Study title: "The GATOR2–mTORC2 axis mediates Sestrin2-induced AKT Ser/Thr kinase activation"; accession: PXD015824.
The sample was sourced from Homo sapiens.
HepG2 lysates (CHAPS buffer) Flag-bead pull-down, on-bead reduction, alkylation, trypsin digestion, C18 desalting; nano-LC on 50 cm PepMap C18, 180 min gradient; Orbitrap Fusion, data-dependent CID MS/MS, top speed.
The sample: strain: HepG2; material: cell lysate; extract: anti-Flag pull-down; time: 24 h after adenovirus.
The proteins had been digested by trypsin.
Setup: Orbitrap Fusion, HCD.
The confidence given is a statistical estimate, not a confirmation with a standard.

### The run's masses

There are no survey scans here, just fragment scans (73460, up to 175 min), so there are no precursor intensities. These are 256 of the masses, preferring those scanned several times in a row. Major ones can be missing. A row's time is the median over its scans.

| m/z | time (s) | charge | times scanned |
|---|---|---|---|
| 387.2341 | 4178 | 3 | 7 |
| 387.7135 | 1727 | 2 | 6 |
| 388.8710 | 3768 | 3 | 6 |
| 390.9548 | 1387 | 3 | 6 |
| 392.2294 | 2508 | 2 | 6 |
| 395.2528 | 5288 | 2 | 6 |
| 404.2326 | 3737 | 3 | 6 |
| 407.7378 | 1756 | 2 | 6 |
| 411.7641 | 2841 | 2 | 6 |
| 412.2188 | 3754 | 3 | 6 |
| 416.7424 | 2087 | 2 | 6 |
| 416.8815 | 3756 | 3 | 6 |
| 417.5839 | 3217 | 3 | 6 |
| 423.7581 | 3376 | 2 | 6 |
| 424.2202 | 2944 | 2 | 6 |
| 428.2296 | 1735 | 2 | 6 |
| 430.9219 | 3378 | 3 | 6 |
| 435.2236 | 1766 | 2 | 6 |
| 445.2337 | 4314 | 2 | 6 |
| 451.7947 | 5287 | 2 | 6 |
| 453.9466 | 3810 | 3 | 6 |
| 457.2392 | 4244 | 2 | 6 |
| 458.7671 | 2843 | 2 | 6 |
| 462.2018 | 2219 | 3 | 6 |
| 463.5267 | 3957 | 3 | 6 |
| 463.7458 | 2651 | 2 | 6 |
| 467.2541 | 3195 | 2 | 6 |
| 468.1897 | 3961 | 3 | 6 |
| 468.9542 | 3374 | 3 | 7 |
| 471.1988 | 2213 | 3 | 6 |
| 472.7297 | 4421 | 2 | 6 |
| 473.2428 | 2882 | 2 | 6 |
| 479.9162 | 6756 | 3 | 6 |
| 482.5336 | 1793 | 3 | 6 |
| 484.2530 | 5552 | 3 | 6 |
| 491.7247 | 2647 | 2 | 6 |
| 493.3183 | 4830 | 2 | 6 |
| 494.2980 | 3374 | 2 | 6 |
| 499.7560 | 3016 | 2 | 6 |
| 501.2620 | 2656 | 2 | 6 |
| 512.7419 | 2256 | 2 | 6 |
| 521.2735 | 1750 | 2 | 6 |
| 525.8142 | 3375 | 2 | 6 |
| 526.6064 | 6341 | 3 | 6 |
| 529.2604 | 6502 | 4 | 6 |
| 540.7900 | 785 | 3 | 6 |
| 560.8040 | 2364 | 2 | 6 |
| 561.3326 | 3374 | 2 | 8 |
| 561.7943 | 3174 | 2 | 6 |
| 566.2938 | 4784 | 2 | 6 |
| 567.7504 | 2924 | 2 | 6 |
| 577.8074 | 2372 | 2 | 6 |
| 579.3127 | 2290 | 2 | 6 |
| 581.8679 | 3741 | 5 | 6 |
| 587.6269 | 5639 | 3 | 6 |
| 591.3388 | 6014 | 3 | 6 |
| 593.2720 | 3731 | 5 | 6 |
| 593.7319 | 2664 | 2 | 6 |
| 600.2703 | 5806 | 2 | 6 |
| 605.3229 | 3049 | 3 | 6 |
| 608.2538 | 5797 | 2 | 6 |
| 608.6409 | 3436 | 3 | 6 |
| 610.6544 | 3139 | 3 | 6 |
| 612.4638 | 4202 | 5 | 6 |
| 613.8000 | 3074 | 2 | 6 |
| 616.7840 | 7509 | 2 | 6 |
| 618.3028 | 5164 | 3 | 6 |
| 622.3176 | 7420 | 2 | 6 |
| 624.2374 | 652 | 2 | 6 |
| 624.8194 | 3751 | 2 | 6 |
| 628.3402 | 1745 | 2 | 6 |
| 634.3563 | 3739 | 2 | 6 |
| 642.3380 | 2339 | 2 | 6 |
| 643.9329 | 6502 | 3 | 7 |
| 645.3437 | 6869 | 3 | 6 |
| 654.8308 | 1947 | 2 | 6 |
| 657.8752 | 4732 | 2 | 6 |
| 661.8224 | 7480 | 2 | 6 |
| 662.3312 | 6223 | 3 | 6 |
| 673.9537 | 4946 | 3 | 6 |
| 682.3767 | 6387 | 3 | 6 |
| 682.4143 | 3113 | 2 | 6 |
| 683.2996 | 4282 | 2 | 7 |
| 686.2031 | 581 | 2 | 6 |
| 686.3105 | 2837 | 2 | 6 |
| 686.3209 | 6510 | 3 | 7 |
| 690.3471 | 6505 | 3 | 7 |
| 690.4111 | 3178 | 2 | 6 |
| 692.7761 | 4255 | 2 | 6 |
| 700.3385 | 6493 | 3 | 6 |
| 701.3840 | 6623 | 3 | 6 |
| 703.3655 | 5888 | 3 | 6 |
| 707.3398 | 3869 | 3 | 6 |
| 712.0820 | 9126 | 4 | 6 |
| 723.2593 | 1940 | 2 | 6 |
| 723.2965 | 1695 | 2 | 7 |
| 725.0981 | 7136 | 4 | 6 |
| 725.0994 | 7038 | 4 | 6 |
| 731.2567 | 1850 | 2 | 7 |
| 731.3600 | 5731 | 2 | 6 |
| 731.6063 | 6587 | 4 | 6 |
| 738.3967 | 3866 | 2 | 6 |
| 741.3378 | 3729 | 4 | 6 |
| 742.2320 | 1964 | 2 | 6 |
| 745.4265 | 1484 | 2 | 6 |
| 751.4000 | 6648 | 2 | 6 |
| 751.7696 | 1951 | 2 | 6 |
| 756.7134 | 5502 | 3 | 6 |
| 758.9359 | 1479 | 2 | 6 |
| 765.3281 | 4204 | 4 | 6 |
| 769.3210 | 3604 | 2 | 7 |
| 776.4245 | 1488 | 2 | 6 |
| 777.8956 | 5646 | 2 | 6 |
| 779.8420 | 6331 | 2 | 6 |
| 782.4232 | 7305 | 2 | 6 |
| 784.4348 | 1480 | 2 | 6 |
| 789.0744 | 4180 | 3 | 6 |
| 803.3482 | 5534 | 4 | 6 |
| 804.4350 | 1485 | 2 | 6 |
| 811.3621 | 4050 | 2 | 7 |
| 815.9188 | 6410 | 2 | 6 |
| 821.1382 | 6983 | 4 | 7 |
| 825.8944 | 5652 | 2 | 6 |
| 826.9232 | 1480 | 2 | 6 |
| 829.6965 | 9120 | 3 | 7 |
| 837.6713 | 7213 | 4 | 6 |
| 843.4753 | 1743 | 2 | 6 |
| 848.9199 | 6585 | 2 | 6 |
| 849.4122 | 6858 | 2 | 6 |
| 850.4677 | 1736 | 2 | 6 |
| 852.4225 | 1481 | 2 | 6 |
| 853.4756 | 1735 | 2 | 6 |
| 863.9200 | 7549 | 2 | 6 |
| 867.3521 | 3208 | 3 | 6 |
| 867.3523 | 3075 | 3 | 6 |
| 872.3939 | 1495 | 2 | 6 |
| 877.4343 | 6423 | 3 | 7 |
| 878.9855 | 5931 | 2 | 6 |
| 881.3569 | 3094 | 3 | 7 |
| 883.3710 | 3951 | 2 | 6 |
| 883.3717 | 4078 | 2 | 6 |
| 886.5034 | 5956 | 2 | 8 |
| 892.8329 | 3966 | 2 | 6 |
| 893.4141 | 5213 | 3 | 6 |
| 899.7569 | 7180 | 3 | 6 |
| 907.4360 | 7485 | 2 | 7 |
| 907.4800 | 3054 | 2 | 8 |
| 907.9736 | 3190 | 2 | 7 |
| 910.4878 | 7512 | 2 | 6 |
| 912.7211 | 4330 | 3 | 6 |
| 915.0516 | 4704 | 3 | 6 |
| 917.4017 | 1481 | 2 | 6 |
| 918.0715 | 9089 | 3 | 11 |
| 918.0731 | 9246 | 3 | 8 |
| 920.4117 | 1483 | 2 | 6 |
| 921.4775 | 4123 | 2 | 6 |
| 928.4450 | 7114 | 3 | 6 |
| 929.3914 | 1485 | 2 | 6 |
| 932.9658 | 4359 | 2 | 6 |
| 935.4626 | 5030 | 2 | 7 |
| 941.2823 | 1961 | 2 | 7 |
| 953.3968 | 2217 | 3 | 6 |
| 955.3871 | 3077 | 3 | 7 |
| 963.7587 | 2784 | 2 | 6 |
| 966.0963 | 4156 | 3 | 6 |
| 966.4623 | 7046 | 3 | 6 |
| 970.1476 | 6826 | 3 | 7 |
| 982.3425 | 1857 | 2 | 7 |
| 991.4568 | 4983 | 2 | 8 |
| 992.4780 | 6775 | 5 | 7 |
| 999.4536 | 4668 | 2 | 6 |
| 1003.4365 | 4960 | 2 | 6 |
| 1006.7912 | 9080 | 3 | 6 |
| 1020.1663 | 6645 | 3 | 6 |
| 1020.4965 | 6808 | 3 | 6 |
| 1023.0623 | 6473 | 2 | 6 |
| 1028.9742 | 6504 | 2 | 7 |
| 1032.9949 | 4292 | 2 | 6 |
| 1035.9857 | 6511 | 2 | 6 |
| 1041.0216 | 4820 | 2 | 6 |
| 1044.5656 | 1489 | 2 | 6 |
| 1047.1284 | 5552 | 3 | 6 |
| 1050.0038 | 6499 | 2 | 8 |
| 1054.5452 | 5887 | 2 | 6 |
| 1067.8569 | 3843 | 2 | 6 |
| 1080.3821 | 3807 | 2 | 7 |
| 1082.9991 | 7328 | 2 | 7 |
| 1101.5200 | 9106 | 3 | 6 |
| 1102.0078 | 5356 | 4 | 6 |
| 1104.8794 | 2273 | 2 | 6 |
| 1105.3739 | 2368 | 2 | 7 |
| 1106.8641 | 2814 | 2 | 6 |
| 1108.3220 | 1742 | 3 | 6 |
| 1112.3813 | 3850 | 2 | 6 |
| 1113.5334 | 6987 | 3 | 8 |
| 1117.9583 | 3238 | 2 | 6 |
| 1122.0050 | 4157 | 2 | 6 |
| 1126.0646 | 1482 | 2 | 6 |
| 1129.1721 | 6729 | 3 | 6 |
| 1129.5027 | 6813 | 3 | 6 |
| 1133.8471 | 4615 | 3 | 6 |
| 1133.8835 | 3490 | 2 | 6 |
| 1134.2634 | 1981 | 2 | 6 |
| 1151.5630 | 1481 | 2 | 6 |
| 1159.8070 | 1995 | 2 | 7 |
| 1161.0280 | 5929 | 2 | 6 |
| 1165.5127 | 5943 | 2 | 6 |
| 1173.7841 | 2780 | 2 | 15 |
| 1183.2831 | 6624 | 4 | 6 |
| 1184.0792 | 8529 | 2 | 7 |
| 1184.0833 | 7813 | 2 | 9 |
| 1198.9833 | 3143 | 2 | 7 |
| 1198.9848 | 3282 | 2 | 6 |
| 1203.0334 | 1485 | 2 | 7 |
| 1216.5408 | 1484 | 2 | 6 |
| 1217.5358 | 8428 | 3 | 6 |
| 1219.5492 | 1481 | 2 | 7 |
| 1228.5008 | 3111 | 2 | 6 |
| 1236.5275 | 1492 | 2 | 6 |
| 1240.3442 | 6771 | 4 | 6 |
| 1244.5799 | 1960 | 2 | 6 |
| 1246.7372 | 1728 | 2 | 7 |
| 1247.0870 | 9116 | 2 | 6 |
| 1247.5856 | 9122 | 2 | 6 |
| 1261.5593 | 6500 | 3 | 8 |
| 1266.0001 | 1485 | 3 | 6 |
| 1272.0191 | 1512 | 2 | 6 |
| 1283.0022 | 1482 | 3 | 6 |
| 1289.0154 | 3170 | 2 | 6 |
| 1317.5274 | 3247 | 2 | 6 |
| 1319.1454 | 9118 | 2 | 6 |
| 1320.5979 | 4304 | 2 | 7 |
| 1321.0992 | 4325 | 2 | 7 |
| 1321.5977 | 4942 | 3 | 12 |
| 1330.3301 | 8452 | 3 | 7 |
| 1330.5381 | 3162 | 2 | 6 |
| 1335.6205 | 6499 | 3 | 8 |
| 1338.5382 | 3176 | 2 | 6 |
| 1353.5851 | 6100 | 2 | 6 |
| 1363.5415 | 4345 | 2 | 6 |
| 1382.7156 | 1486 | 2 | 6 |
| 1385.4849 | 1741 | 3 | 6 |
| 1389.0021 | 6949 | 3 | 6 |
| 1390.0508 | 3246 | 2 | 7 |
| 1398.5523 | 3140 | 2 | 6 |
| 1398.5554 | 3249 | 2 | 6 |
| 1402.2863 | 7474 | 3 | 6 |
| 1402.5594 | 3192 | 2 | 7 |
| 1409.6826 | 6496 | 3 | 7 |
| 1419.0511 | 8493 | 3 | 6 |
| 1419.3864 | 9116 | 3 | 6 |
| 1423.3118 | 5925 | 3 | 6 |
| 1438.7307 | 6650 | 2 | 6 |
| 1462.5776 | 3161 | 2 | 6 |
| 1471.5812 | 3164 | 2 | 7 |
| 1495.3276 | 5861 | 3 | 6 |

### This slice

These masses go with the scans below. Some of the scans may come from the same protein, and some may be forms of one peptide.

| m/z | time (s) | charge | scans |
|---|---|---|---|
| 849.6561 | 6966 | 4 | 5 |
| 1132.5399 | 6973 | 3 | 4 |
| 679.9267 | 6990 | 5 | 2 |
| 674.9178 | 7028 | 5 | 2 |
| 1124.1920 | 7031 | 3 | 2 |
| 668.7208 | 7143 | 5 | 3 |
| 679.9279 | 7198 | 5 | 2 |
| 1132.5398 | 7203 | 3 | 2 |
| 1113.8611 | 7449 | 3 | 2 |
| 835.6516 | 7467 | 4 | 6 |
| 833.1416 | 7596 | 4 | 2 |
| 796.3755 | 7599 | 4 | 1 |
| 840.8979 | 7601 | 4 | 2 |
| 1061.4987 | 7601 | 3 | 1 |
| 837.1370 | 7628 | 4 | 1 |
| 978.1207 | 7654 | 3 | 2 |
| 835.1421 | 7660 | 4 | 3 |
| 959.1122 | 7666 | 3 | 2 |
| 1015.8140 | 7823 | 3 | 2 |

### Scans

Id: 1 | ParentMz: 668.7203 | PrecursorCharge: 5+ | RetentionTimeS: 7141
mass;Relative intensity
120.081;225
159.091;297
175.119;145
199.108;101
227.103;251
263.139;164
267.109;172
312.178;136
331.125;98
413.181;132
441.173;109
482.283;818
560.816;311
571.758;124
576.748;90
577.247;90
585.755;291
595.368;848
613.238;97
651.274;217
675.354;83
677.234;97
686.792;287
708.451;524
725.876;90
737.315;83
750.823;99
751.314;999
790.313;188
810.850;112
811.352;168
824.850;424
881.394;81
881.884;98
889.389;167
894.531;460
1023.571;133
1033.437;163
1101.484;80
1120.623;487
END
Match: HQ[Deamidated]C[Carbamidomethyl]SYLVGSHMAEFLQTGGDPEWLLGLHR (confident, 98%)
Assigned peaks: [(120.081, "imm. F"), (159.091, "imm. W"), (175.119, "y1"), (199.108, "int. PE-CO"), (227.103, "int. PE"), (267.109, "b2"), (312.178, "y2"), (331.125, "int. TGGD"), (413.181, "int. PEW"), (482.283, "y4"), (560.816, "y9++"), (576.748, "b10-H2O++"), (577.247, "b10-H2O++ isotope"), (585.755, "b10++"), (595.368, "y5"), (651.274, "b11++"), (675.354, "y12++"), (677.234, "b5"), (686.792, "b12++"), (708.451, "y6"), (725.876, "y13++"), (751.314, "b13++"), (790.313, "b6"), (824.850, "b14++"), (881.394, "b15++"), (889.389, "b7"), (894.531, "y7"), (1023.571, "y8"), (1033.437, "b9"), (1120.623, "y9")]

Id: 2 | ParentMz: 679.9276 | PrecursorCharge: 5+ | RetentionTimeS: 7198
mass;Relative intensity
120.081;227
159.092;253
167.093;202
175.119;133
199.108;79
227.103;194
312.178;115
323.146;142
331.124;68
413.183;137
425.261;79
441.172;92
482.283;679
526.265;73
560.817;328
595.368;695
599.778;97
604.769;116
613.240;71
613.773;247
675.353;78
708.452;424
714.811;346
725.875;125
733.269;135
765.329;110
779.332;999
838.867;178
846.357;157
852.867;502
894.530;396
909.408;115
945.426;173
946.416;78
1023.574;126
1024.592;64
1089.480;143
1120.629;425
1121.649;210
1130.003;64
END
Relative to scan 1, the neutral mass is about 56.04 Da heavier. Shared peaks include that scan's y5, y6, y7, y8, y9, y9++, y12++ and y13++. Moved by the same mass: that scan's b2 to 323.146, b5 to 733.269, b6 to 846.357, b7 to 945.426, b9 to 1089.480.
Match: H[Carbamidomethyl]QC[Carbamidomethyl]SYLVGSHMAEFLQTGGDPEWLLGLHR (tentative, 55%) / [Carbamidomethyl]-HQC[Carbamidomethyl]SYLVGSHMAEFLQTGGDPEWLLGLHR (doubtful, 15%)
The fragments leave the site open.
Assigned peaks for the leading candidate: [(120.081, "imm. F"), (159.092, "imm. W"), (167.093, "a1"), (175.119, "y1"), (199.108, "int. PE-CO"), (227.103, "int. PE"), (312.178, "y2"), (323.146, "b2"), (331.124, "int. TGGD"), (413.183, "int. PEW"), (425.261, "y3"), (482.283, "y4"), (526.265, "int. PEWL"), (560.817, "y9++"), (595.368, "y5"), (604.769, "b10-H2O++"), (613.773, "b10++"), (675.353, "y12++"), (708.452, "y6"), (714.811, "b12++"), (725.875, "y13++"), (733.269, "b5"), (779.332, "b13++"), (846.357, "b6"), (852.867, "b14++"), (894.530, "y7"), (909.408, "b15++"), (945.426, "b7"), (1023.574, "y8"), (1089.480, "b9"), (1120.629, "y9")]

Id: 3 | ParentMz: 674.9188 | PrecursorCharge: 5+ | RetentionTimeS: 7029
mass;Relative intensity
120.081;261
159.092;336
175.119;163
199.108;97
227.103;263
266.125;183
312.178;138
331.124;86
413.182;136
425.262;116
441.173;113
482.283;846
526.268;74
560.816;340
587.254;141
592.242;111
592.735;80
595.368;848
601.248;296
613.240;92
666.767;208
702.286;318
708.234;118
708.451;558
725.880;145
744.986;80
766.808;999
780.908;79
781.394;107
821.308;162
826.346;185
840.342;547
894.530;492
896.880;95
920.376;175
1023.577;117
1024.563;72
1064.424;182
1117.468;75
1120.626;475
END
Match: unknown

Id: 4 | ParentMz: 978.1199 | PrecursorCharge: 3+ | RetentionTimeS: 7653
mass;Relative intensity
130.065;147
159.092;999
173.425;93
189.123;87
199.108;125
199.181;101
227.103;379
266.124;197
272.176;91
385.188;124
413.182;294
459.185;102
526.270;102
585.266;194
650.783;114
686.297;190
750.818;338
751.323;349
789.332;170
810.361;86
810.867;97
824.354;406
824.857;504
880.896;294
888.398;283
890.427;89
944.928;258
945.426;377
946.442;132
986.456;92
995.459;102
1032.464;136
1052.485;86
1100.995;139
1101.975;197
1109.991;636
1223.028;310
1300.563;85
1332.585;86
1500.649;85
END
Match: HQC[Carbamidomethyl]SYLVGSHMAEFLQTGGDPEWLLG (confident, 99%)
Assigned peaks: [(159.092, "imm. W"), (189.123, "y2"), (199.108, "int. PE-CO"), (227.103, "int. PE"), (266.124, "b2"), (413.182, "int. PEW"), (526.270, "int. PEWL"), (585.266, "b10++"), (650.783, "b11++"), (686.297, "b12++"), (750.818, "b13++"), (751.323, "b13++ isotope"), (789.332, "b6"), (824.354, "b14++"), (824.857, "b14++ isotope"), (880.896, "b15++"), (888.398, "b7"), (944.928, "b16++"), (945.426, "b8"), (986.456, "b17-H2O++"), (995.459, "b17++"), (1032.464, "b9"), (1052.485, "b19++"), (1100.995, "b20-H2O++"), (1109.991, "b20++"), (1223.028, "b22++"), (1300.563, "b11"), (1500.649, "b13")]

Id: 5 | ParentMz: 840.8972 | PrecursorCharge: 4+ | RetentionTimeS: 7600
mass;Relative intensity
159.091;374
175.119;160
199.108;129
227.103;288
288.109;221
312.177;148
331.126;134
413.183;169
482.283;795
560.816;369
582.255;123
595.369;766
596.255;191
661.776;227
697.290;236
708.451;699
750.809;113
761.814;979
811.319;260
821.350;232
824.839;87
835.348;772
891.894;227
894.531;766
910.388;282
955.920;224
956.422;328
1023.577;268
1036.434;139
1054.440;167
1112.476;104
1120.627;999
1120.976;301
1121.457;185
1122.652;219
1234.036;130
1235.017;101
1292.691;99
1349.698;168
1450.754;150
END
Match: unassigned

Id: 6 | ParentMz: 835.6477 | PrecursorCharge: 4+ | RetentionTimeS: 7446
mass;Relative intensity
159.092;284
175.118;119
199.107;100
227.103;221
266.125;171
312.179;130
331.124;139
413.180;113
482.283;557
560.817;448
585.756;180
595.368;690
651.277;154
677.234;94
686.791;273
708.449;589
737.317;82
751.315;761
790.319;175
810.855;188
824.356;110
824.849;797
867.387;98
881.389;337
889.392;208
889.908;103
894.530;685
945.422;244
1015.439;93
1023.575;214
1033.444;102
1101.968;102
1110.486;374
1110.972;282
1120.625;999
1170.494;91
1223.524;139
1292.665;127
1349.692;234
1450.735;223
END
Match: HQ[Deamidated]C[Carbamidomethyl]SYLVGSHMAEFLQTGGDPEWLLGLHR (tentative, 45%)
Assigned peaks: [(159.092, "imm. W"), (175.118, "y1"), (199.107, "int. PE-CO"), (227.103, "int. PE"), (312.179, "y2"), (331.124, "int. TGGD"), (413.180, "int. PEW"), (482.283, "y4"), (560.817, "y9++"), (585.756, "b10++"), (595.368, "y5"), (651.277, "b11++"), (677.234, "b5"), (686.791, "b12++"), (708.449, "y6"), (751.315, "b13++"), (790.319, "b6"), (824.849, "b14++"), (881.389, "b15++"), (889.392, "b7"), (894.530, "y7"), (945.422, "b16++"), (1015.439, "b9-H2O"), (1023.575, "y8"), (1033.444, "b9"), (1101.968, "b20-NH3++"), (1110.486, "b20++"), (1120.625, "y9"), (1170.494, "b10"), (1223.524, "b22++"), (1292.665, "y11"), (1349.692, "y12"), (1450.735, "y13")]

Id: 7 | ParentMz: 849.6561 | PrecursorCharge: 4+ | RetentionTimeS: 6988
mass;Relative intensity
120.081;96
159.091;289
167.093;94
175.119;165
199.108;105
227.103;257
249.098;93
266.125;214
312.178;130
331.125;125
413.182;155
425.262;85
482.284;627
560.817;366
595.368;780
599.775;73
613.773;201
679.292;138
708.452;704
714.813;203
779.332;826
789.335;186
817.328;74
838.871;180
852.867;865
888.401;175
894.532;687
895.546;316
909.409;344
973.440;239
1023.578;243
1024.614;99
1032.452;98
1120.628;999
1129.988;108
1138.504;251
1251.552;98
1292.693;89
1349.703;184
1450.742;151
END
Compared with scan 1, the neutral mass is about 56.03 Da heavier. Shared peaks include that scan's y2, y4, y5, y6, y7, y8, y9 and y9++. Moved by the same mass, divided by the ion's charge: scan 1's b10++ to 613.773, b11++ to 679.292, b12++ to 714.813, b13++ to 779.332, b14++ to 852.867.
Match: HQC[Carbamidomethyl]SYLVGSH[Carbamidomethyl]MAEFLQTGGDPEWLLGLHR (fairly confident, 90%)
Assigned peaks: [(120.081, "imm. F"), (159.091, "imm. W"), (175.119, "y1"), (199.108, "int. PE-CO"), (227.103, "int. PE"), (249.098, "b2-NH3"), (266.125, "b2"), (312.178, "y2"), (331.125, "int. TGGD"), (413.182, "int. PEW"), (425.262, "y3"), (482.284, "y4"), (560.817, "y9++"), (595.368, "y5"), (613.773, "b10++"), (679.292, "b11++"), (708.452, "y6"), (714.813, "b12++"), (779.332, "b13++"), (789.335, "b6"), (852.867, "b14++"), (888.401, "b7"), (894.532, "y7"), (909.409, "b15++"), (973.440, "b16++"), (1023.578, "y8"), (1032.452, "b9"), (1120.628, "y9"), (1129.988, "b20-NH3++"), (1138.504, "b20++"), (1251.552, "b22++"), (1349.703, "y12"), (1450.742, "y13")]

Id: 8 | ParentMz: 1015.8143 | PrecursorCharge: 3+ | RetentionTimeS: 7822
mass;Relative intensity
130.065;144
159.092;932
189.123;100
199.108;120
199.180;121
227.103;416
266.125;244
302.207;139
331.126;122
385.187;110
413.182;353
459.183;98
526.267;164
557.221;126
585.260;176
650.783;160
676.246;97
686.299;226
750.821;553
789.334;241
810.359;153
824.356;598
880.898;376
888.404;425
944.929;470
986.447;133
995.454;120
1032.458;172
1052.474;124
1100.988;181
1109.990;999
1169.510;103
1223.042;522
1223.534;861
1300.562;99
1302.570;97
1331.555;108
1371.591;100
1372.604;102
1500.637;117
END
Relative to scan 4, the neutral mass is about 113.08 Da heavier. Shared peaks include that scan's b13++, b14++, b15++, b16++, b17++, b19++, b20++ and b22++. Moved by the same mass: scan 4's y2 to 302.207 (y3 here).
Match: HQC[Carbamidomethyl]SYLVGSHMAEFLQTGGDPEWLLGL (confident, 99%)
Assigned peaks: [(159.092, "imm. W"), (189.123, "y2"), (199.108, "int. PE-CO"), (227.103, "int. PE"), (266.125, "b2"), (302.207, "y3"), (331.126, "int. TGGD"), (413.182, "int. PEW"), (526.267, "int. PEWL"), (585.260, "b10++"), (650.783, "b11++"), (676.246, "b5"), (686.299, "b12++"), (750.821, "b13++"), (789.334, "b6"), (824.356, "b14++"), (880.898, "b15++"), (888.404, "b7"), (944.929, "b16++"), (986.447, "b17-H2O++"), (995.454, "b17++"), (1032.458, "b9"), (1052.474, "b19++"), (1100.988, "b20-H2O++"), (1109.990, "b20++"), (1169.510, "b10"), (1223.042, "b22++"), (1223.534, "b22++ isotope"), (1300.562, "b11"), (1371.591, "b12"), (1372.604, "b24++"), (1500.637, "b13")]

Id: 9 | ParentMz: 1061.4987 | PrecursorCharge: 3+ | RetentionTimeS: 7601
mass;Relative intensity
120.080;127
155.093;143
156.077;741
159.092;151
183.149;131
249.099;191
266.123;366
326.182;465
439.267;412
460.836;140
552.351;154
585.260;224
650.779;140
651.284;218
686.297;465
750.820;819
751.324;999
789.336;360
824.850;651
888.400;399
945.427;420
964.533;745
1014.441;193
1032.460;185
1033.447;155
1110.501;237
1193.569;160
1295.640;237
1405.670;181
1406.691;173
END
Compared with scan 8, the neutral mass is about 137.05 Da heavier. Recurring here: that scan's b2, b6, b7, b9, b10++, b11++, b12++ and b13++. Shifted by that mass: scan 8's y2 to 326.182 (y3 here), y3 to 439.267 (y4 here).
Match: HQC[Carbamidomethyl]SYLVGSHMAEFLQTGGDPEWLLGLH (confident, 99%)
Assigned peaks: [(120.080, "imm. F"), (156.077, "y1"), (159.092, "imm. W"), (249.099, "b2-NH3"), (266.123, "b2"), (326.182, "y3"), (439.267, "y4"), (552.351, "y5"), (585.260, "b10++"), (650.779, "b11++"), (651.284, "b11++ isotope"), (686.297, "b12++"), (750.820, "b13++"), (751.324, "b13++ isotope"), (789.336, "b6"), (888.400, "b7"), (945.427, "b8"), (964.533, "y8"), (1014.441, "b9-H2O"), (1032.460, "b9"), (1405.670, "y13-NH3")]

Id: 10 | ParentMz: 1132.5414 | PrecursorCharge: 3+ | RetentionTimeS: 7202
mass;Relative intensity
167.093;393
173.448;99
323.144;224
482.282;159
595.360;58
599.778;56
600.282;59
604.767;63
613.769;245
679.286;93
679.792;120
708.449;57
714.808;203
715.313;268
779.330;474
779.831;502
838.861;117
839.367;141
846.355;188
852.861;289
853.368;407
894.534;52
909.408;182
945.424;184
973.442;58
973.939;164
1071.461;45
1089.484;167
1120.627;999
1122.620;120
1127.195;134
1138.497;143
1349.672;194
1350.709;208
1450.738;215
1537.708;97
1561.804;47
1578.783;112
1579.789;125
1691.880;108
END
Same neutral mass as scan 7, at another charge, but 4 min later. A modification may sit on another residue here, which would move the fragments between the two sites. Recurring here: scan 7's b16++, b20++, y4, y5, y6, y7, y9 and y13.
Match: H[Carbamidomethyl]QC[Carbamidomethyl]SYLVGSHMAEFLQTGGDPEWLLGLHR (leaning, 65%)
Assigned peaks: [(167.093, "a1"), (323.144, "b2"), (482.282, "y4"), (595.360, "y5"), (604.767, "b10-H2O++"), (613.769, "b10++"), (679.286, "b11++"), (679.792, "b11++ isotope"), (708.449, "y6"), (714.808, "b12++"), (715.313, "b12++ isotope"), (779.330, "b13++"), (779.831, "b13++ isotope"), (846.355, "b6"), (852.861, "b14++"), (853.368, "b14++ isotope"), (894.534, "y7"), (909.408, "b15++"), (945.424, "b7"), (973.442, "b16++"), (1071.461, "b9-H2O"), (1089.484, "b9"), (1120.627, "y9"), (1138.497, "b20++"), (1349.672, "y12"), (1450.738, "y13"), (1578.783, "y14"), (1579.789, "y14 isotope"), (1691.880, "y15")]

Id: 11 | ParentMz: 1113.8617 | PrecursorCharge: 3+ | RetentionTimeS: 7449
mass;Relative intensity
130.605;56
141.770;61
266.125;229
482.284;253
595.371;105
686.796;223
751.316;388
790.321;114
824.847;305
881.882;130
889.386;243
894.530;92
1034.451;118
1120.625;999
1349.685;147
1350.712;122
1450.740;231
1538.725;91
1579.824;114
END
Match: HQ[Deamidated]C[Carbamidomethyl]SYLVGSHMAEFLQTGGDPEWLLGLHR (doubtful, 25%)
Assigned peaks: [(482.284, "y4"), (595.371, "y5"), (686.796, "b12++"), (751.316, "b13++"), (790.321, "b6"), (824.847, "b14++"), (889.386, "b7"), (894.530, "y7"), (1120.625, "y9"), (1349.685, "y12"), (1450.740, "y13")]

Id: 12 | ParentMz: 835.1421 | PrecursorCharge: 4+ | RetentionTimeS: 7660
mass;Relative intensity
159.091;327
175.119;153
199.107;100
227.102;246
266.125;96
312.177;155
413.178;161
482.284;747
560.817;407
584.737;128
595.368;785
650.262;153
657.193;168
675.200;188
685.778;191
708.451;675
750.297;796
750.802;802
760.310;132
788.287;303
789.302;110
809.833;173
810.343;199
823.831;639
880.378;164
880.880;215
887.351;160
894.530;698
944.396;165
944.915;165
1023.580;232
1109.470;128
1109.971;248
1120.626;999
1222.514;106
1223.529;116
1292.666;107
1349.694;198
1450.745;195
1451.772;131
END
Match: unknown

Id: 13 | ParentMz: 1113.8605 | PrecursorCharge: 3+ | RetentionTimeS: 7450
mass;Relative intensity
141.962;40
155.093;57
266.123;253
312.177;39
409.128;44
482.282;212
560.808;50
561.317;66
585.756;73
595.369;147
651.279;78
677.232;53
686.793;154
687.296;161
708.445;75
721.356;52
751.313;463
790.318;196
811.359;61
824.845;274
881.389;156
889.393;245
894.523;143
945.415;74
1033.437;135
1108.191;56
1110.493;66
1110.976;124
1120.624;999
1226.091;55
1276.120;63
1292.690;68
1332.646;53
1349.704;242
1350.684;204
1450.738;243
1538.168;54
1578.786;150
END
The same neutral mass as scan 1, in a different charge state, but 5 min later. Recurring here: scan 1's b15++, y2, y4, y5, y6, y7, y9 and y9++.
Match: HQ[Deamidated]C[Carbamidomethyl]SYLVGSHMAEFLQTGGDPEWLLGLHR (tentative, 60%)
Assigned peaks: [(312.177, "y2"), (409.128, "b3-H2O"), (482.282, "y4"), (560.808, "y9++"), (585.756, "b10++"), (595.369, "y5"), (651.279, "b11++"), (677.232, "b5"), (686.793, "b12++"), (687.296, "b12++ isotope"), (708.445, "y6"), (751.313, "b13++"), (790.318, "b6"), (824.845, "b14++"), (881.389, "b15++"), (889.393, "b7"), (894.523, "y7"), (945.415, "b16++"), (1033.437, "b9"), (1108.191, "precursor-NH3+++"), (1110.493, "b20++"), (1120.624, "y9"), (1226.091, "y22++"), (1292.690, "y11"), (1332.646, "y12-NH3"), (1349.704, "y12"), (1450.738, "y13"), (1578.786, "y14")]

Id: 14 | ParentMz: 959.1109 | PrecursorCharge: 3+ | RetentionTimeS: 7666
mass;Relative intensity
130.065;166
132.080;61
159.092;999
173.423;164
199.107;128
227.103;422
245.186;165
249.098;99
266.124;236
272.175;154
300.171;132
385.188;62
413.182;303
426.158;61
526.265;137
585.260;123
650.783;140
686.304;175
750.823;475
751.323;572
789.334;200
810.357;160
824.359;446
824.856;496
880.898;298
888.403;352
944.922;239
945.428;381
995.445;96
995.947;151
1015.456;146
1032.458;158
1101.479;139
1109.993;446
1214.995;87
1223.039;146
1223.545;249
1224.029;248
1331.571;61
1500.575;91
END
Compared with scan 4, the neutral mass is about 57.03 Da lighter. Recurring here: that scan's b12++, b13++, b14++, b15++, b16++, b17++, b20++ and b22++.
Match: HQC[Carbamidomethyl]SYLVGSHMAEFLQTGGDPEWLL (confident, 99%)
Assigned peaks: [(159.092, "imm. W"), (199.107, "int. PE-CO"), (227.103, "int. PE"), (245.186, "y2"), (249.098, "b2-NH3"), (266.124, "b2"), (272.175, "int. WL-CO"), (300.171, "int. WL"), (413.182, "int. PEW"), (426.158, "b3"), (526.265, "int. PEWL"), (585.260, "b10++"), (650.783, "b11++"), (686.304, "b12++"), (750.823, "b13++"), (751.323, "b13++ isotope"), (789.334, "b6"), (824.359, "b14++"), (824.856, "b14++ isotope"), (880.898, "b15++"), (888.403, "b7"), (944.922, "b16++"), (945.428, "b8"), (995.445, "b17++"), (995.947, "b17++ isotope"), (1015.456, "b18-NH3++"), (1032.458, "b9"), (1101.479, "b20-NH3++"), (1109.993, "b20++"), (1223.039, "b22++"), (1223.545, "b22++ isotope")]

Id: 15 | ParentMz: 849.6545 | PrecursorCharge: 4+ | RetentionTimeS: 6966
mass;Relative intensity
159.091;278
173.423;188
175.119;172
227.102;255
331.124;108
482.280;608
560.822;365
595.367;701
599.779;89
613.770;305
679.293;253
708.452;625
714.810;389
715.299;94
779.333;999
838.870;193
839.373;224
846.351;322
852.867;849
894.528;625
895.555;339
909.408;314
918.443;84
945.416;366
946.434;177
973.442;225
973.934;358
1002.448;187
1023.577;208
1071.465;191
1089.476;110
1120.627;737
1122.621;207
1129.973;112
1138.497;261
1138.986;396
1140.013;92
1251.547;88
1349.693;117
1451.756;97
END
The same precursor as scan 7 and at about the same time. A modification may sit on another residue here, which would move the fragments between the two sites. Shared peaks include that scan's y4, y5, y6, y7, y8, y9, y9++ and y12.
Match: H[Carbamidomethyl]QC[Carbamidomethyl]SYLVGSHMAEFLQTGGDPEWLLGLHR (tentative, 60%) / [Carbamidomethyl]-HQC[Carbamidomethyl]SYLVGSHMAEFLQTGGDPEWLLGLHR (doubtful, 5%)
The fragments leave the site open.
Assigned peaks for the leading candidate: [(159.091, "imm. W"), (175.119, "y1"), (227.102, "int. PE"), (331.124, "int. TGGD"), (482.280, "y4"), (560.822, "y9++"), (595.367, "y5"), (613.770, "b10++"), (679.293, "b11++"), (708.452, "y6"), (714.810, "b12++"), (779.333, "b13++"), (846.351, "b6"), (852.867, "b14++"), (894.528, "y7"), (909.408, "b15++"), (945.416, "b7"), (973.442, "b16++"), (1002.448, "b8"), (1023.577, "y8"), (1071.465, "b9-H2O"), (1089.476, "b9"), (1120.627, "y9"), (1129.973, "b20-NH3++"), (1138.497, "b20++"), (1251.547, "b22++"), (1349.693, "y12")]

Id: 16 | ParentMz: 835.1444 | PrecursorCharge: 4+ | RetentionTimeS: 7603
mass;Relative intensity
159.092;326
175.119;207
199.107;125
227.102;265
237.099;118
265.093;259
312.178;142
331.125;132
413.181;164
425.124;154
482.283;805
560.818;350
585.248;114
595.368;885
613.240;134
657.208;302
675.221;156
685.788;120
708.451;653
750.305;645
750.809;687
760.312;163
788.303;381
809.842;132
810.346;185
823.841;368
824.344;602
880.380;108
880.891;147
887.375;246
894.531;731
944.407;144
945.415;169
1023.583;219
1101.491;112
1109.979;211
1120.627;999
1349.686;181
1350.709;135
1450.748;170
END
Against scan 7, the neutral mass is about 58.05 Da lighter. The peaks in common include that scan's y5, y6, y7, y8, y9, y9++, y12 and y13. Shifted by that mass, divided by the ion's charge: that scan's b12++ to 685.788, b13++ to 750.305, b14++ to 823.841, b15++ to 880.380.
Match: H[Oxidation]Q[Ammonia-loss]C[Carbamidomethyl]SYLVGSHMAEFLQTGGDPEWLLGLHR (leaning, 75%)
Assigned peaks: [(159.092, "imm. W"), (175.119, "y1"), (199.107, "int. PE-CO"), (227.102, "int. PE"), (237.099, "a2"), (265.093, "b2"), (312.178, "y2"), (331.125, "int. TGGD"), (413.181, "int. PEW"), (425.124, "b3"), (482.283, "y4"), (560.818, "y9++"), (595.368, "y5"), (657.208, "b5-H2O"), (675.221, "b5"), (685.788, "b12++"), (708.451, "y6"), (750.305, "b13++"), (750.809, "b13++ isotope"), (760.312, "a6"), (788.303, "b6"), (823.841, "b14++"), (824.344, "b14++ isotope"), (880.380, "b15++"), (887.375, "b7"), (894.531, "y7"), (1023.583, "y8"), (1120.627, "y9"), (1349.686, "y12"), (1450.748, "y13")]

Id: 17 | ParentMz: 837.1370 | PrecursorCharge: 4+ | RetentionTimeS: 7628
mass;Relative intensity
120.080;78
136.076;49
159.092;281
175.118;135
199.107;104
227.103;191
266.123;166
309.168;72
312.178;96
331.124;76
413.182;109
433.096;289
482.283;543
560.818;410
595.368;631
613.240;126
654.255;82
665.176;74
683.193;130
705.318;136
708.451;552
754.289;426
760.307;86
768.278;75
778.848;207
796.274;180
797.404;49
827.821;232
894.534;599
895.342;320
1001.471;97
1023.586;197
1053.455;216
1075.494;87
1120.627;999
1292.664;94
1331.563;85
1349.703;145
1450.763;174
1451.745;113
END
Relative to scan 7, this peptide measures about 50.08 Da lighter. The peaks in common include that scan's y5, y6, y7, y8, y9, y9++, y12 and y13. Moved by the same mass, divided by the ion's charge: scan 7's b11++ to 654.255, b13++ to 754.289, b14++ to 827.821.
Match: HQC[Trioxidation]SYLVGSHM[Oxidation]AEFLQTGGDPEWLLGLHR (leaning, 75%)
Assigned peaks: [(120.080, "imm. F"), (136.076, "imm. Y"), (159.092, "imm. W"), (175.118, "y1"), (199.107, "int. PE-CO"), (227.103, "int. PE"), (266.123, "b2"), (312.178, "y2"), (331.124, "int. TGGD"), (413.182, "int. PEW"), (482.283, "y4"), (560.818, "y9++"), (595.368, "y5"), (654.255, "b11++"), (708.451, "y6"), (754.289, "b13++"), (827.821, "b14++"), (894.534, "y7"), (1023.586, "y8"), (1120.627, "y9"), (1292.664, "y11"), (1349.703, "y12"), (1450.763, "y13")]

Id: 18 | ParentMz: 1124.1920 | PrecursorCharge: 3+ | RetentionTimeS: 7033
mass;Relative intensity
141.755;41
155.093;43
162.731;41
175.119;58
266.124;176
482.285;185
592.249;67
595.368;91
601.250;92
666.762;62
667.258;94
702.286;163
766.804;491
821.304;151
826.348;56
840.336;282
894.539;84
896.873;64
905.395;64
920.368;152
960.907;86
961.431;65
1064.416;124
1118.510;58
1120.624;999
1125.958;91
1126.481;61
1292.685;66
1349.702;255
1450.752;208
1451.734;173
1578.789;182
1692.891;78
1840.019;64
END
Match: HQC[Carbamidomethyl]SYLVGSHM[Dioxidation]AEFLQTGGDPEWLLGLHR (doubtful, 25%)
Assigned peaks: [(175.119, "y1"), (266.124, "b2"), (482.285, "y4"), (595.368, "y5"), (702.286, "b12++"), (766.804, "b13++"), (840.336, "b14++"), (894.539, "y7"), (960.907, "b16++"), (1118.510, "precursor-NH3+++"), (1120.624, "y9"), (1125.958, "b20++"), (1292.685, "y11"), (1349.702, "y12"), (1450.752, "y13"), (1578.789, "y14")]

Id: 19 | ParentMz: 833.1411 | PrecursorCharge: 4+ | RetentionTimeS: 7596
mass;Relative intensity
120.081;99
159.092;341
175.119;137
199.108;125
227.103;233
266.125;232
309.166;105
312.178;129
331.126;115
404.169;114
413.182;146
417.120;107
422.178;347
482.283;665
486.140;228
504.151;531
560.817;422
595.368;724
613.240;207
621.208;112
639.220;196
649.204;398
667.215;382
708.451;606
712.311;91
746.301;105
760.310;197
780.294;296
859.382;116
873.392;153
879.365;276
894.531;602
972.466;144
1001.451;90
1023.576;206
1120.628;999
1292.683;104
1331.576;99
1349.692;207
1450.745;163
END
Against scan 7, the neutral mass is about 66.06 Da lighter. Shared peaks include that scan's y5, y6, y7, y8, y9, y9++, y12 and y13. Shifted by that mass, divided by the ion's charge: that scan's b13++ to 746.301.
Match: HQC[Trioxidation]SYLVGSHMAEFLQTGGDPEWLLGLHR (fairly confident, 90%)
Assigned peaks: [(120.081, "imm. F"), (159.092, "imm. W"), (175.119, "y1"), (199.108, "int. PE-CO"), (227.103, "int. PE"), (266.125, "b2"), (312.178, "y2"), (331.126, "int. TGGD"), (413.182, "int. PEW"), (417.120, "b3"), (482.283, "y4"), (486.140, "b4-H2O"), (504.151, "b4"), (560.817, "y9++"), (595.368, "y5"), (639.220, "a5"), (649.204, "b5-H2O"), (667.215, "b5"), (708.451, "y6"), (746.301, "b13++"), (780.294, "b6"), (879.365, "b7"), (894.531, "y7"), (1023.576, "y8"), (1120.628, "y9"), (1292.683, "y11"), (1349.692, "y12"), (1450.745, "y13")]

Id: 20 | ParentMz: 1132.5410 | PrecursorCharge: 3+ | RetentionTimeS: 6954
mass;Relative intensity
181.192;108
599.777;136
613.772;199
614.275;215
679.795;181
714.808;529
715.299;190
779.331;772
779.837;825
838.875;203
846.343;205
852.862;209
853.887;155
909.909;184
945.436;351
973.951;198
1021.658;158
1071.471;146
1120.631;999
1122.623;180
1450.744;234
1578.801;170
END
Match: H[Carbamidomethyl]QC[Carbamidomethyl]SYLVGSHMAEFLQTGGDPEWLLGLHR (doubtful, 20%) / [Carbamidomethyl]-HQC[Carbamidomethyl]SYLVGSHMAEFLQTGGDPEWLLGLHR (doubtful, 15%)
The fragments leave the site open.
Assigned peaks for the leading candidate: [(613.772, "b10++"), (614.275, "b10++ isotope"), (714.808, "b12++"), (779.331, "b13++"), (779.837, "b13++ isotope"), (846.343, "b6"), (852.862, "b14++"), (945.436, "b7"), (1071.471, "b9-H2O"), (1120.631, "y9"), (1450.744, "y13"), (1578.801, "y14")]

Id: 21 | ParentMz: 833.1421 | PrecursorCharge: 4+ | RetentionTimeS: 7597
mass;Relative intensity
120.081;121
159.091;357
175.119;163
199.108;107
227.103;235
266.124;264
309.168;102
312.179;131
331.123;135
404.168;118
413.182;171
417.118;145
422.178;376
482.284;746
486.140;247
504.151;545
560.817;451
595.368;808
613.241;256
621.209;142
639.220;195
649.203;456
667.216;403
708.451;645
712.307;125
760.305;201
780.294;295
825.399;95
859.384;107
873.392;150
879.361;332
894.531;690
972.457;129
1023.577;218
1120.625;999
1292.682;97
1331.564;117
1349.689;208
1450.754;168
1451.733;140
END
The same precursor as scan 19 and at about the same time. Recurring here: scan 19's y6, y7, y8, y9, y9++, y11, y12 and y13.
Match: HQC[Trioxidation]SYLVGSHMAEFLQTGGDPEWLLGLHR (fairly confident, 90%)
Assigned peaks: [(120.081, "imm. F"), (159.091, "imm. W"), (175.119, "y1"), (199.108, "int. PE-CO"), (227.103, "int. PE"), (266.124, "b2"), (312.179, "y2"), (331.123, "int. TGGD"), (413.182, "int. PEW"), (417.118, "b3"), (482.284, "y4"), (486.140, "b4-H2O"), (504.151, "b4"), (560.817, "y9++"), (595.368, "y5"), (639.220, "a5"), (649.203, "b5-H2O"), (667.216, "b5"), (708.451, "y6"), (780.294, "b6"), (879.361, "b7"), (894.531, "y7"), (1023.577, "y8"), (1120.625, "y9"), (1292.682, "y11"), (1349.689, "y12"), (1450.754, "y13")]

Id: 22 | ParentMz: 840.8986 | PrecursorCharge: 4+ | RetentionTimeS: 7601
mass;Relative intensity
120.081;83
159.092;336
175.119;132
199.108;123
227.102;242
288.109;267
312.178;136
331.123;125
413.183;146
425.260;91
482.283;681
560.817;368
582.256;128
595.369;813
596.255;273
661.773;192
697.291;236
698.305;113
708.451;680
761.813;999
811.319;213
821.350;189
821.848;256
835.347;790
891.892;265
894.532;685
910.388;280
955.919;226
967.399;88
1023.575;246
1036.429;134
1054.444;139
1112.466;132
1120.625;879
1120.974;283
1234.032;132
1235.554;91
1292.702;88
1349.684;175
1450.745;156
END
Match: not identified

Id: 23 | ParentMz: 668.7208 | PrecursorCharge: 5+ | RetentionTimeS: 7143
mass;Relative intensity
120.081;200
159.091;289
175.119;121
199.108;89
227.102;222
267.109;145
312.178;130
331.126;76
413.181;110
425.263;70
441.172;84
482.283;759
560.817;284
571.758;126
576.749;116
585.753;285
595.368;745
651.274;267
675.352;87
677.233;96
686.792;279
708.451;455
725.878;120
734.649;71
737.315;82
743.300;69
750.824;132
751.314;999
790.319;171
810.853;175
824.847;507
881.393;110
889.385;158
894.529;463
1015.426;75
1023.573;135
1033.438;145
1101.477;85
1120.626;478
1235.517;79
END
The same precursor as scan 1 and at about the same time. Recurring here: scan 1's y5, y6, y7, y8, y9, y9++, y12++ and y13++.
Match: HQ[Deamidated]C[Carbamidomethyl]SYLVGSHMAEFLQTGGDPEWLLGLHR (confident, 98%)
Assigned peaks: [(120.081, "imm. F"), (159.091, "imm. W"), (175.119, "y1"), (199.108, "int. PE-CO"), (227.102, "int. PE"), (267.109, "b2"), (312.178, "y2"), (331.126, "int. TGGD"), (413.181, "int. PEW"), (425.263, "y3"), (482.283, "y4"), (560.817, "y9++"), (576.749, "b10-H2O++"), (585.753, "b10++"), (595.368, "y5"), (651.274, "b11++"), (675.352, "y12++"), (677.233, "b5"), (686.792, "b12++"), (708.451, "y6"), (725.878, "y13++"), (751.314, "b13++"), (790.319, "b6"), (824.847, "b14++"), (881.393, "b15++"), (889.385, "b7"), (894.529, "y7"), (1015.426, "b9-H2O"), (1023.573, "y8"), (1033.438, "b9"), (1101.477, "b20-H2O++"), (1120.626, "y9")]

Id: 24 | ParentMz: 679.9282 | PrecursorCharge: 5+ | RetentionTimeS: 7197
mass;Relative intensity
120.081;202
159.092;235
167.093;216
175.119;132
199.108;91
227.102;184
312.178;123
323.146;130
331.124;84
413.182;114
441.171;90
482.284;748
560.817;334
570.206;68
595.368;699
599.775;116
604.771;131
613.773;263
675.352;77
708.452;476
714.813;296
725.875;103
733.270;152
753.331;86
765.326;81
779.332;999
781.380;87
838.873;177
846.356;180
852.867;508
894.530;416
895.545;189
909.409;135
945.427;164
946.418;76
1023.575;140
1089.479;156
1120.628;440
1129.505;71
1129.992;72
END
Same neutral mass as scan 7, in a different charge state, but 3 min later. A modification may sit on another residue here, which would move the fragments between the two sites. Shared peaks include that scan's y2, y4, y5, y6, y7, y8, y9 and y9++.
Match: H[Carbamidomethyl]QC[Carbamidomethyl]SYLVGSHMAEFLQTGGDPEWLLGLHR (tentative, 55%) / [Carbamidomethyl]-HQC[Carbamidomethyl]SYLVGSHMAEFLQTGGDPEWLLGLHR (doubtful, 15%)
The fragments leave the site open.
Assigned peaks for the leading candidate: [(120.081, "imm. F"), (159.092, "imm. W"), (167.093, "a1"), (175.119, "y1"), (199.108, "int. PE-CO"), (227.102, "int. PE"), (312.178, "y2"), (323.146, "b2"), (331.124, "int. TGGD"), (413.182, "int. PEW"), (482.284, "y4"), (560.817, "y9++"), (570.206, "b4"), (595.368, "y5"), (604.771, "b10-H2O++"), (613.773, "b10++"), (675.352, "y12++"), (708.452, "y6"), (714.813, "b12++"), (725.875, "y13++"), (733.270, "b5"), (779.332, "b13++"), (846.356, "b6"), (852.867, "b14++"), (894.530, "y7"), (909.409, "b15++"), (945.427, "b7"), (1023.575, "y8"), (1089.479, "b9"), (1120.628, "y9"), (1129.992, "b20-NH3++")]

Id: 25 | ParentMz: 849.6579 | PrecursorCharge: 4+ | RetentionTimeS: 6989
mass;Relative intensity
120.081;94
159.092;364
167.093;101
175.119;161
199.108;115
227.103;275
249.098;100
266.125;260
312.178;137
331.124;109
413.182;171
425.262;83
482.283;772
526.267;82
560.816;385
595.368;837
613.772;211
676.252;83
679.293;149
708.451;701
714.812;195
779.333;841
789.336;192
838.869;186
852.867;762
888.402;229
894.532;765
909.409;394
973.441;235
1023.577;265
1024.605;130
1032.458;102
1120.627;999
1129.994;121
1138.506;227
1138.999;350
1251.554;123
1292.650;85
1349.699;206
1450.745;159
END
The same precursor as scan 7 and at about the same time. The peaks in common include that scan's y5, y6, y7, y8, y9, y9++, y12 and y13.
Match: HQC[Carbamidomethyl]SYLVGSH[Carbamidomethyl]MAEFLQTGGDPEWLLGLHR (fairly confident, 90%)
Assigned peaks: [(120.081, "imm. F"), (159.092, "imm. W"), (175.119, "y1"), (199.108, "int. PE-CO"), (227.103, "int. PE"), (249.098, "b2-NH3"), (266.125, "b2"), (312.178, "y2"), (331.124, "int. TGGD"), (413.182, "int. PEW"), (425.262, "y3"), (482.283, "y4"), (526.267, "int. PEWL"), (560.816, "y9++"), (595.368, "y5"), (613.772, "b10++"), (676.252, "b5"), (679.293, "b11++"), (708.451, "y6"), (714.812, "b12++"), (779.333, "b13++"), (789.336, "b6"), (852.867, "b14++"), (888.402, "b7"), (894.532, "y7"), (909.409, "b15++"), (973.441, "b16++"), (1023.577, "y8"), (1032.458, "b9"), (1120.627, "y9"), (1129.994, "b20-NH3++"), (1138.506, "b20++"), (1138.999, "b20++ isotope"), (1251.554, "b22++"), (1349.699, "y12"), (1450.745, "y13")]

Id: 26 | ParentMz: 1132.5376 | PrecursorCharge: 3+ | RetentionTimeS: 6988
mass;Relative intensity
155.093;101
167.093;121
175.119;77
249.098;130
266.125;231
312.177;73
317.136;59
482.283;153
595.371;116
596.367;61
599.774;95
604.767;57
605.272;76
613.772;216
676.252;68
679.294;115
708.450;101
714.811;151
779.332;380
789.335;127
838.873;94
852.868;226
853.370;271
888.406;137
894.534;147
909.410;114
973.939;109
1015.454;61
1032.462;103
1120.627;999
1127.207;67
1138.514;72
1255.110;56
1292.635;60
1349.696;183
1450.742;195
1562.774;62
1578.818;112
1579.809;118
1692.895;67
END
The same neutral mass as scan 7, at another charge and at about the same time. Recurring here: scan 7's y2, y4, y5, y6, y7, y9, y12 and y13.
Match: HQC[Carbamidomethyl]SYLVGSH[Carbamidomethyl]MAEFLQTGGDPEWLLGLHR (fairly confident, 90%)
Assigned peaks: [(175.119, "y1"), (249.098, "b2-NH3"), (266.125, "b2"), (312.177, "y2"), (482.283, "y4"), (595.371, "y5"), (604.767, "b10-H2O++"), (605.272, "b10-H2O++ isotope"), (613.772, "b10++"), (676.252, "b5"), (679.294, "b11++"), (708.450, "y6"), (714.811, "b12++"), (779.332, "b13++"), (789.335, "b6"), (852.868, "b14++"), (853.370, "b14++ isotope"), (888.406, "b7"), (894.534, "y7"), (909.410, "b15++"), (1015.454, "b17-NH3++"), (1032.462, "b9"), (1120.627, "y9"), (1349.696, "y12"), (1450.742, "y13"), (1578.818, "y14"), (1579.809, "y14 isotope")]

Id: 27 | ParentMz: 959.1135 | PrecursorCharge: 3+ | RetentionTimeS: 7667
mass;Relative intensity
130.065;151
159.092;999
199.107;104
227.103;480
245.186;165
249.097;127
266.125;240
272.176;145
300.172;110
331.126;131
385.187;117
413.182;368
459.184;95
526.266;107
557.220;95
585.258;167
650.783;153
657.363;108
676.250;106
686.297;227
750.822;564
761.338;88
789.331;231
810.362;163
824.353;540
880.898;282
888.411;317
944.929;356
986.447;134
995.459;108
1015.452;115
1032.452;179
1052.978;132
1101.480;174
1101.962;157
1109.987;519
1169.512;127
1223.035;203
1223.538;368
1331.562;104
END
Same precursor as scan 14 and at about the same time. Recurring here: scan 14's b13++, b14++, b15++, b16++, b17++, b20++, b22++ and y2.
Match: HQC[Carbamidomethyl]SYLVGSHMAEFLQTGGDPEWLL (confident, 99%)
Assigned peaks: [(159.092, "imm. W"), (199.107, "int. PE-CO"), (227.103, "int. PE"), (245.186, "y2"), (249.097, "b2-NH3"), (266.125, "b2"), (272.176, "int. WL-CO"), (300.172, "int. WL"), (331.126, "int. TGGD"), (413.182, "int. PEW"), (526.266, "int. PEWL"), (585.258, "b10++"), (650.783, "b11++"), (657.363, "y5"), (676.250, "b5"), (686.297, "b12++"), (750.822, "b13++"), (761.338, "a6"), (789.331, "b6"), (824.353, "b14++"), (880.898, "b15++"), (888.411, "b7"), (944.929, "b16++"), (986.447, "b17-H2O++"), (995.459, "b17++"), (1015.452, "b18-NH3++"), (1032.452, "b9"), (1101.480, "b20-NH3++"), (1109.987, "b20++"), (1169.512, "b10"), (1223.035, "b22++"), (1223.538, "b22++ isotope")]

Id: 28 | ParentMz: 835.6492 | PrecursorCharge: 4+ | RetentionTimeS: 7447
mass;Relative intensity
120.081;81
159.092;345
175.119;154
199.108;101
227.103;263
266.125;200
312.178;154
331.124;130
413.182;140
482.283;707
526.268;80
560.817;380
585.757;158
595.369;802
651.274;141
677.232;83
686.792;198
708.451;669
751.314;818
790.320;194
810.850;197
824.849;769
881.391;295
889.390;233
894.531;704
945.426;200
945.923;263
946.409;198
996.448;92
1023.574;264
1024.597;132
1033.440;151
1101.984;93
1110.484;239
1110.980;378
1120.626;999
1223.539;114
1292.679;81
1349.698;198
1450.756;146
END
Match: HQ[Deamidated]C[Carbamidomethyl]SYLVGSHMAEFLQTGGDPEWLLGLHR (tentative, 40%)
Assigned peaks: [(120.081, "imm. F"), (159.092, "imm. W"), (175.119, "y1"), (199.108, "int. PE-CO"), (227.103, "int. PE"), (312.178, "y2"), (331.124, "int. TGGD"), (413.182, "int. PEW"), (482.283, "y4"), (526.268, "int. PEWL"), (560.817, "y9++"), (585.757, "b10++"), (595.369, "y5"), (651.274, "b11++"), (677.232, "b5"), (686.792, "b12++"), (708.451, "y6"), (751.314, "b13++"), (790.320, "b6"), (824.849, "b14++"), (881.391, "b15++"), (889.390, "b7"), (894.531, "y7"), (945.426, "b16++"), (945.923, "b16++ isotope"), (946.409, "b8"), (1023.574, "y8"), (1033.440, "b9"), (1110.484, "b20++"), (1110.980, "b20++ isotope"), (1120.626, "y9"), (1292.679, "y11"), (1349.698, "y12"), (1450.756, "y13")]

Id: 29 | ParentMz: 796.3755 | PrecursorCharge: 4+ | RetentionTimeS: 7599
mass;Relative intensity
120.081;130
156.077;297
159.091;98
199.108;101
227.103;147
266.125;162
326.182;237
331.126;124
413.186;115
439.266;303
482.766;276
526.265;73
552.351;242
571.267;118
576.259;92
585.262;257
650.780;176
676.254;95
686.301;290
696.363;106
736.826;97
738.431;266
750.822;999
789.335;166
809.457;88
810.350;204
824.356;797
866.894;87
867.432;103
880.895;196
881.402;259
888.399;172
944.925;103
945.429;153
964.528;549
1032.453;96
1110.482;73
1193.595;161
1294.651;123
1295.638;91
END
The same neutral mass as scan 9, at another charge and at about the same time. Shared peaks include scan 9's b11++, b12++, b13++, y1, y3, y4, y5 and y8.
Match: HQC[Carbamidomethyl]SYLVGSHMAEFLQTGGDPEWLLGLH (confident, 99%)
Assigned peaks: [(120.081, "imm. F"), (156.077, "y1"), (159.091, "imm. W"), (199.108, "int. PE-CO"), (227.103, "int. PE"), (266.125, "b2"), (326.182, "y3"), (331.126, "int. TGGD"), (439.266, "y4"), (482.766, "y8++"), (526.265, "int. PEWL"), (552.351, "y5"), (576.259, "b10-H2O++"), (585.262, "b10++"), (650.780, "b11++"), (676.254, "b5"), (686.301, "b12++"), (738.431, "y6"), (750.822, "b13++"), (789.335, "b6"), (824.356, "b14++"), (880.895, "b15++"), (881.402, "b15++ isotope"), (888.399, "b7"), (944.925, "b16++"), (945.429, "b8"), (964.528, "y8"), (1032.453, "b9"), (1193.595, "y11"), (1294.651, "y12")]

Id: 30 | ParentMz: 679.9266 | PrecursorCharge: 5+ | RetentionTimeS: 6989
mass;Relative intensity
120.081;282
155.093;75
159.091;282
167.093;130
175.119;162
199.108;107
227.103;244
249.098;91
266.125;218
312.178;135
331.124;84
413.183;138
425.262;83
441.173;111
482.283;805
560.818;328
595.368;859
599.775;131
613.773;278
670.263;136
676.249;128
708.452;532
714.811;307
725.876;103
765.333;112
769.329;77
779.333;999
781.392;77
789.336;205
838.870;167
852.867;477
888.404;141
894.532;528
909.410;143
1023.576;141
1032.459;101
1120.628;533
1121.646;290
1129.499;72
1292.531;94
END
Same neutral mass as scan 7, at another charge and at about the same time. Shared peaks include that scan's y3, y4, y5, y6, y7, y8, y9 and y9++.
Match: HQC[Carbamidomethyl]SYLVGSH[Carbamidomethyl]MAEFLQTGGDPEWLLGLHR (fairly confident, 90%)
Assigned peaks: [(120.081, "imm. F"), (159.091, "imm. W"), (175.119, "y1"), (199.108, "int. PE-CO"), (227.103, "int. PE"), (249.098, "b2-NH3"), (266.125, "b2"), (312.178, "y2"), (331.124, "int. TGGD"), (413.183, "int. PEW"), (425.262, "y3"), (482.283, "y4"), (560.818, "y9++"), (595.368, "y5"), (613.773, "b10++"), (676.249, "b5"), (708.452, "y6"), (714.811, "b12++"), (725.876, "y13++"), (779.333, "b13++"), (781.392, "y14-NH3++"), (789.336, "b6"), (852.867, "b14++"), (888.404, "b7"), (894.532, "y7"), (909.410, "b15++"), (1023.576, "y8"), (1032.459, "b9"), (1120.628, "y9"), (1129.499, "b20-H2O++")]

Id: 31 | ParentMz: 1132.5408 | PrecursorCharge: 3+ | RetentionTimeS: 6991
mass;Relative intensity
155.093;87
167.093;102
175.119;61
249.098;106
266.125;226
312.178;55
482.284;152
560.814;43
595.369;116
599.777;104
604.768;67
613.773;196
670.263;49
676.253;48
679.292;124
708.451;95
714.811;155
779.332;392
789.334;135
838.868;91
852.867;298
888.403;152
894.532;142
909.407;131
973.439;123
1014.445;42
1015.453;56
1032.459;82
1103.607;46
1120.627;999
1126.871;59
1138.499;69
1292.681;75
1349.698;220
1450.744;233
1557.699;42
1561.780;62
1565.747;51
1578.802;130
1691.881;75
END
The same neutral mass as scan 25, at another charge and at about the same time. Shared peaks include scan 25's y4, y5, y6, y7, y9, y9++, y12 and y13.
Match: HQC[Carbamidomethyl]SYLVGSH[Carbamidomethyl]MAEFLQTGGDPEWLLGLHR (fairly confident, 90%)
Assigned peaks: [(175.119, "y1"), (249.098, "b2-NH3"), (266.125, "b2"), (312.178, "y2"), (482.284, "y4"), (560.814, "y9++"), (595.369, "y5"), (604.768, "b10-H2O++"), (613.773, "b10++"), (676.253, "b5"), (679.292, "b11++"), (708.451, "y6"), (714.811, "b12++"), (779.332, "b13++"), (789.334, "b6"), (852.867, "b14++"), (888.403, "b7"), (894.532, "y7"), (909.407, "b15++"), (973.439, "b16++"), (1014.445, "b9-H2O"), (1015.453, "b17-NH3++"), (1032.459, "b9"), (1103.607, "y9-NH3"), (1120.627, "y9"), (1126.871, "precursor-NH3+++"), (1138.499, "b20++"), (1292.681, "y11"), (1349.698, "y12"), (1450.744, "y13"), (1561.780, "y14-NH3"), (1565.747, "y27++"), (1578.802, "y14"), (1691.881, "y15")]

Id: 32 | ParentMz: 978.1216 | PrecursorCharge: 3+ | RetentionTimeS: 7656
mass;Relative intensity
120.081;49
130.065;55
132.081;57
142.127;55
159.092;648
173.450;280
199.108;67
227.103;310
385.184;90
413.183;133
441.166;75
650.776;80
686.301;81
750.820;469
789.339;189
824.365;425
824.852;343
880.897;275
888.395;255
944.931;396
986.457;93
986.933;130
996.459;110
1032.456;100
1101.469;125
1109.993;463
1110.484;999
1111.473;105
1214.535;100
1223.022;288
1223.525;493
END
Same precursor as scan 4 and at about the same time. The peaks in common include scan 4's b11++, b12++, b13++, b14++, b15++, b16++, b20++ and b22++.
Match: HQC[Carbamidomethyl]SYLVGSHMAEFLQTGGDPEWLLG (fairly confident, 90%)
Assigned peaks: [(120.081, "imm. F"), (159.092, "imm. W"), (199.108, "int. PE-CO"), (227.103, "int. PE"), (413.183, "int. PEW"), (650.776, "b11++"), (686.301, "b12++"), (750.820, "b13++"), (789.339, "b6"), (824.365, "b14++"), (880.897, "b15++"), (888.395, "b7"), (944.931, "b16++"), (986.457, "b17-H2O++"), (986.933, "b17-NH3++"), (1032.456, "b9"), (1101.469, "b20-NH3++"), (1109.993, "b20++"), (1214.535, "b22-NH3++"), (1223.022, "b22++"), (1223.525, "b22++ isotope")]

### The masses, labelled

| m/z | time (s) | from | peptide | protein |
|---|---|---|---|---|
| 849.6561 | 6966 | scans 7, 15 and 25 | HQC[Carbamidomethyl]SYLVGSH[Carbamidomethyl]MAEFLQTGGDPEWLLGLHR | SESN2 |
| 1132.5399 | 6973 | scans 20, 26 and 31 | HQC[Carbamidomethyl]SYLVGSH[Carbamidomethyl]MAEFLQTGGDPEWLLGLHR | SESN2 |
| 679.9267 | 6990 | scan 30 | HQC[Carbamidomethyl]SYLVGSH[Carbamidomethyl]MAEFLQTGGDPEWLLGLHR | SESN2 |
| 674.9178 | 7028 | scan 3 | unlabelled | - |
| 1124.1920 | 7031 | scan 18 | HQC[Carbamidomethyl]SYLVGSHM[Dioxidation]AEFLQTGGDPEWLLGLHR (only a guess) | SESN2, if the peptide is right |
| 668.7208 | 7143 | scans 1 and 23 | HQ[Deamidated]C[Carbamidomethyl]SYLVGSHMAEFLQTGGDPEWLLGLHR | SESN2 |
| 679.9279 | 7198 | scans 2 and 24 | H[Carbamidomethyl]QC[Carbamidomethyl]SYLVGSHMAEFLQTGGDPEWLLGLHR (uncertain) | SESN2, if the peptide is right |
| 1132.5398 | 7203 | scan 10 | H[Carbamidomethyl]QC[Carbamidomethyl]SYLVGSHMAEFLQTGGDPEWLLGLHR (uncertain) | SESN2, if the peptide is right |
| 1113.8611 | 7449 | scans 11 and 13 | HQ[Deamidated]C[Carbamidomethyl]SYLVGSHMAEFLQTGGDPEWLLGLHR (uncertain) | SESN2, if the peptide is right |
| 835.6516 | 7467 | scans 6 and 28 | HQ[Deamidated]C[Carbamidomethyl]SYLVGSHMAEFLQTGGDPEWLLGLHR (only a guess) | SESN2, if the peptide is right |
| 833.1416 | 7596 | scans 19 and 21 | HQC[Trioxidation]SYLVGSHMAEFLQTGGDPEWLLGLHR | SESN2 |
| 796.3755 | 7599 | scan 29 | HQC[Carbamidomethyl]SYLVGSHMAEFLQTGGDPEWLLGLH | SESN2 |
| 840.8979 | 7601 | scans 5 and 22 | unlabelled | - |
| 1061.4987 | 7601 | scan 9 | HQC[Carbamidomethyl]SYLVGSHMAEFLQTGGDPEWLLGLH | SESN2 |
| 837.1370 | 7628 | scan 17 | HQC[Trioxidation]SYLVGSHM[Oxidation]AEFLQTGGDPEWLLGLHR (uncertain) | SESN2, if the peptide is right |
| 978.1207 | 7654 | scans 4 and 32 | HQC[Carbamidomethyl]SYLVGSHMAEFLQTGGDPEWLLG | SESN2 |
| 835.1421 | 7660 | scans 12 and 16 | H[Oxidation]Q[Ammonia-loss]C[Carbamidomethyl]SYLVGSHMAEFLQTGGDPEWLLGLHR (uncertain) | SESN2, if the peptide is right |
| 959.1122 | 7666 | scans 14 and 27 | HQC[Carbamidomethyl]SYLVGSHMAEFLQTGGDPEWLL | SESN2 |
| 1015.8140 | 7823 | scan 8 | HQC[Carbamidomethyl]SYLVGSHMAEFLQTGGDPEWLLGL | SESN2 |

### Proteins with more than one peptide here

- Scans 1, 4, 7, 8, 9, 14, 19, 21, 23, 25, 26, 27, 29, 30, 31 and 32: 5 peptides of Sestrin-2 (SESN2, P58004). These scans cover residues 123-151 of its 480 residues. Scans 2, 6, 10, 11, 13, 15, 16, 17, 18, 20, 24 and 28 may belong here too.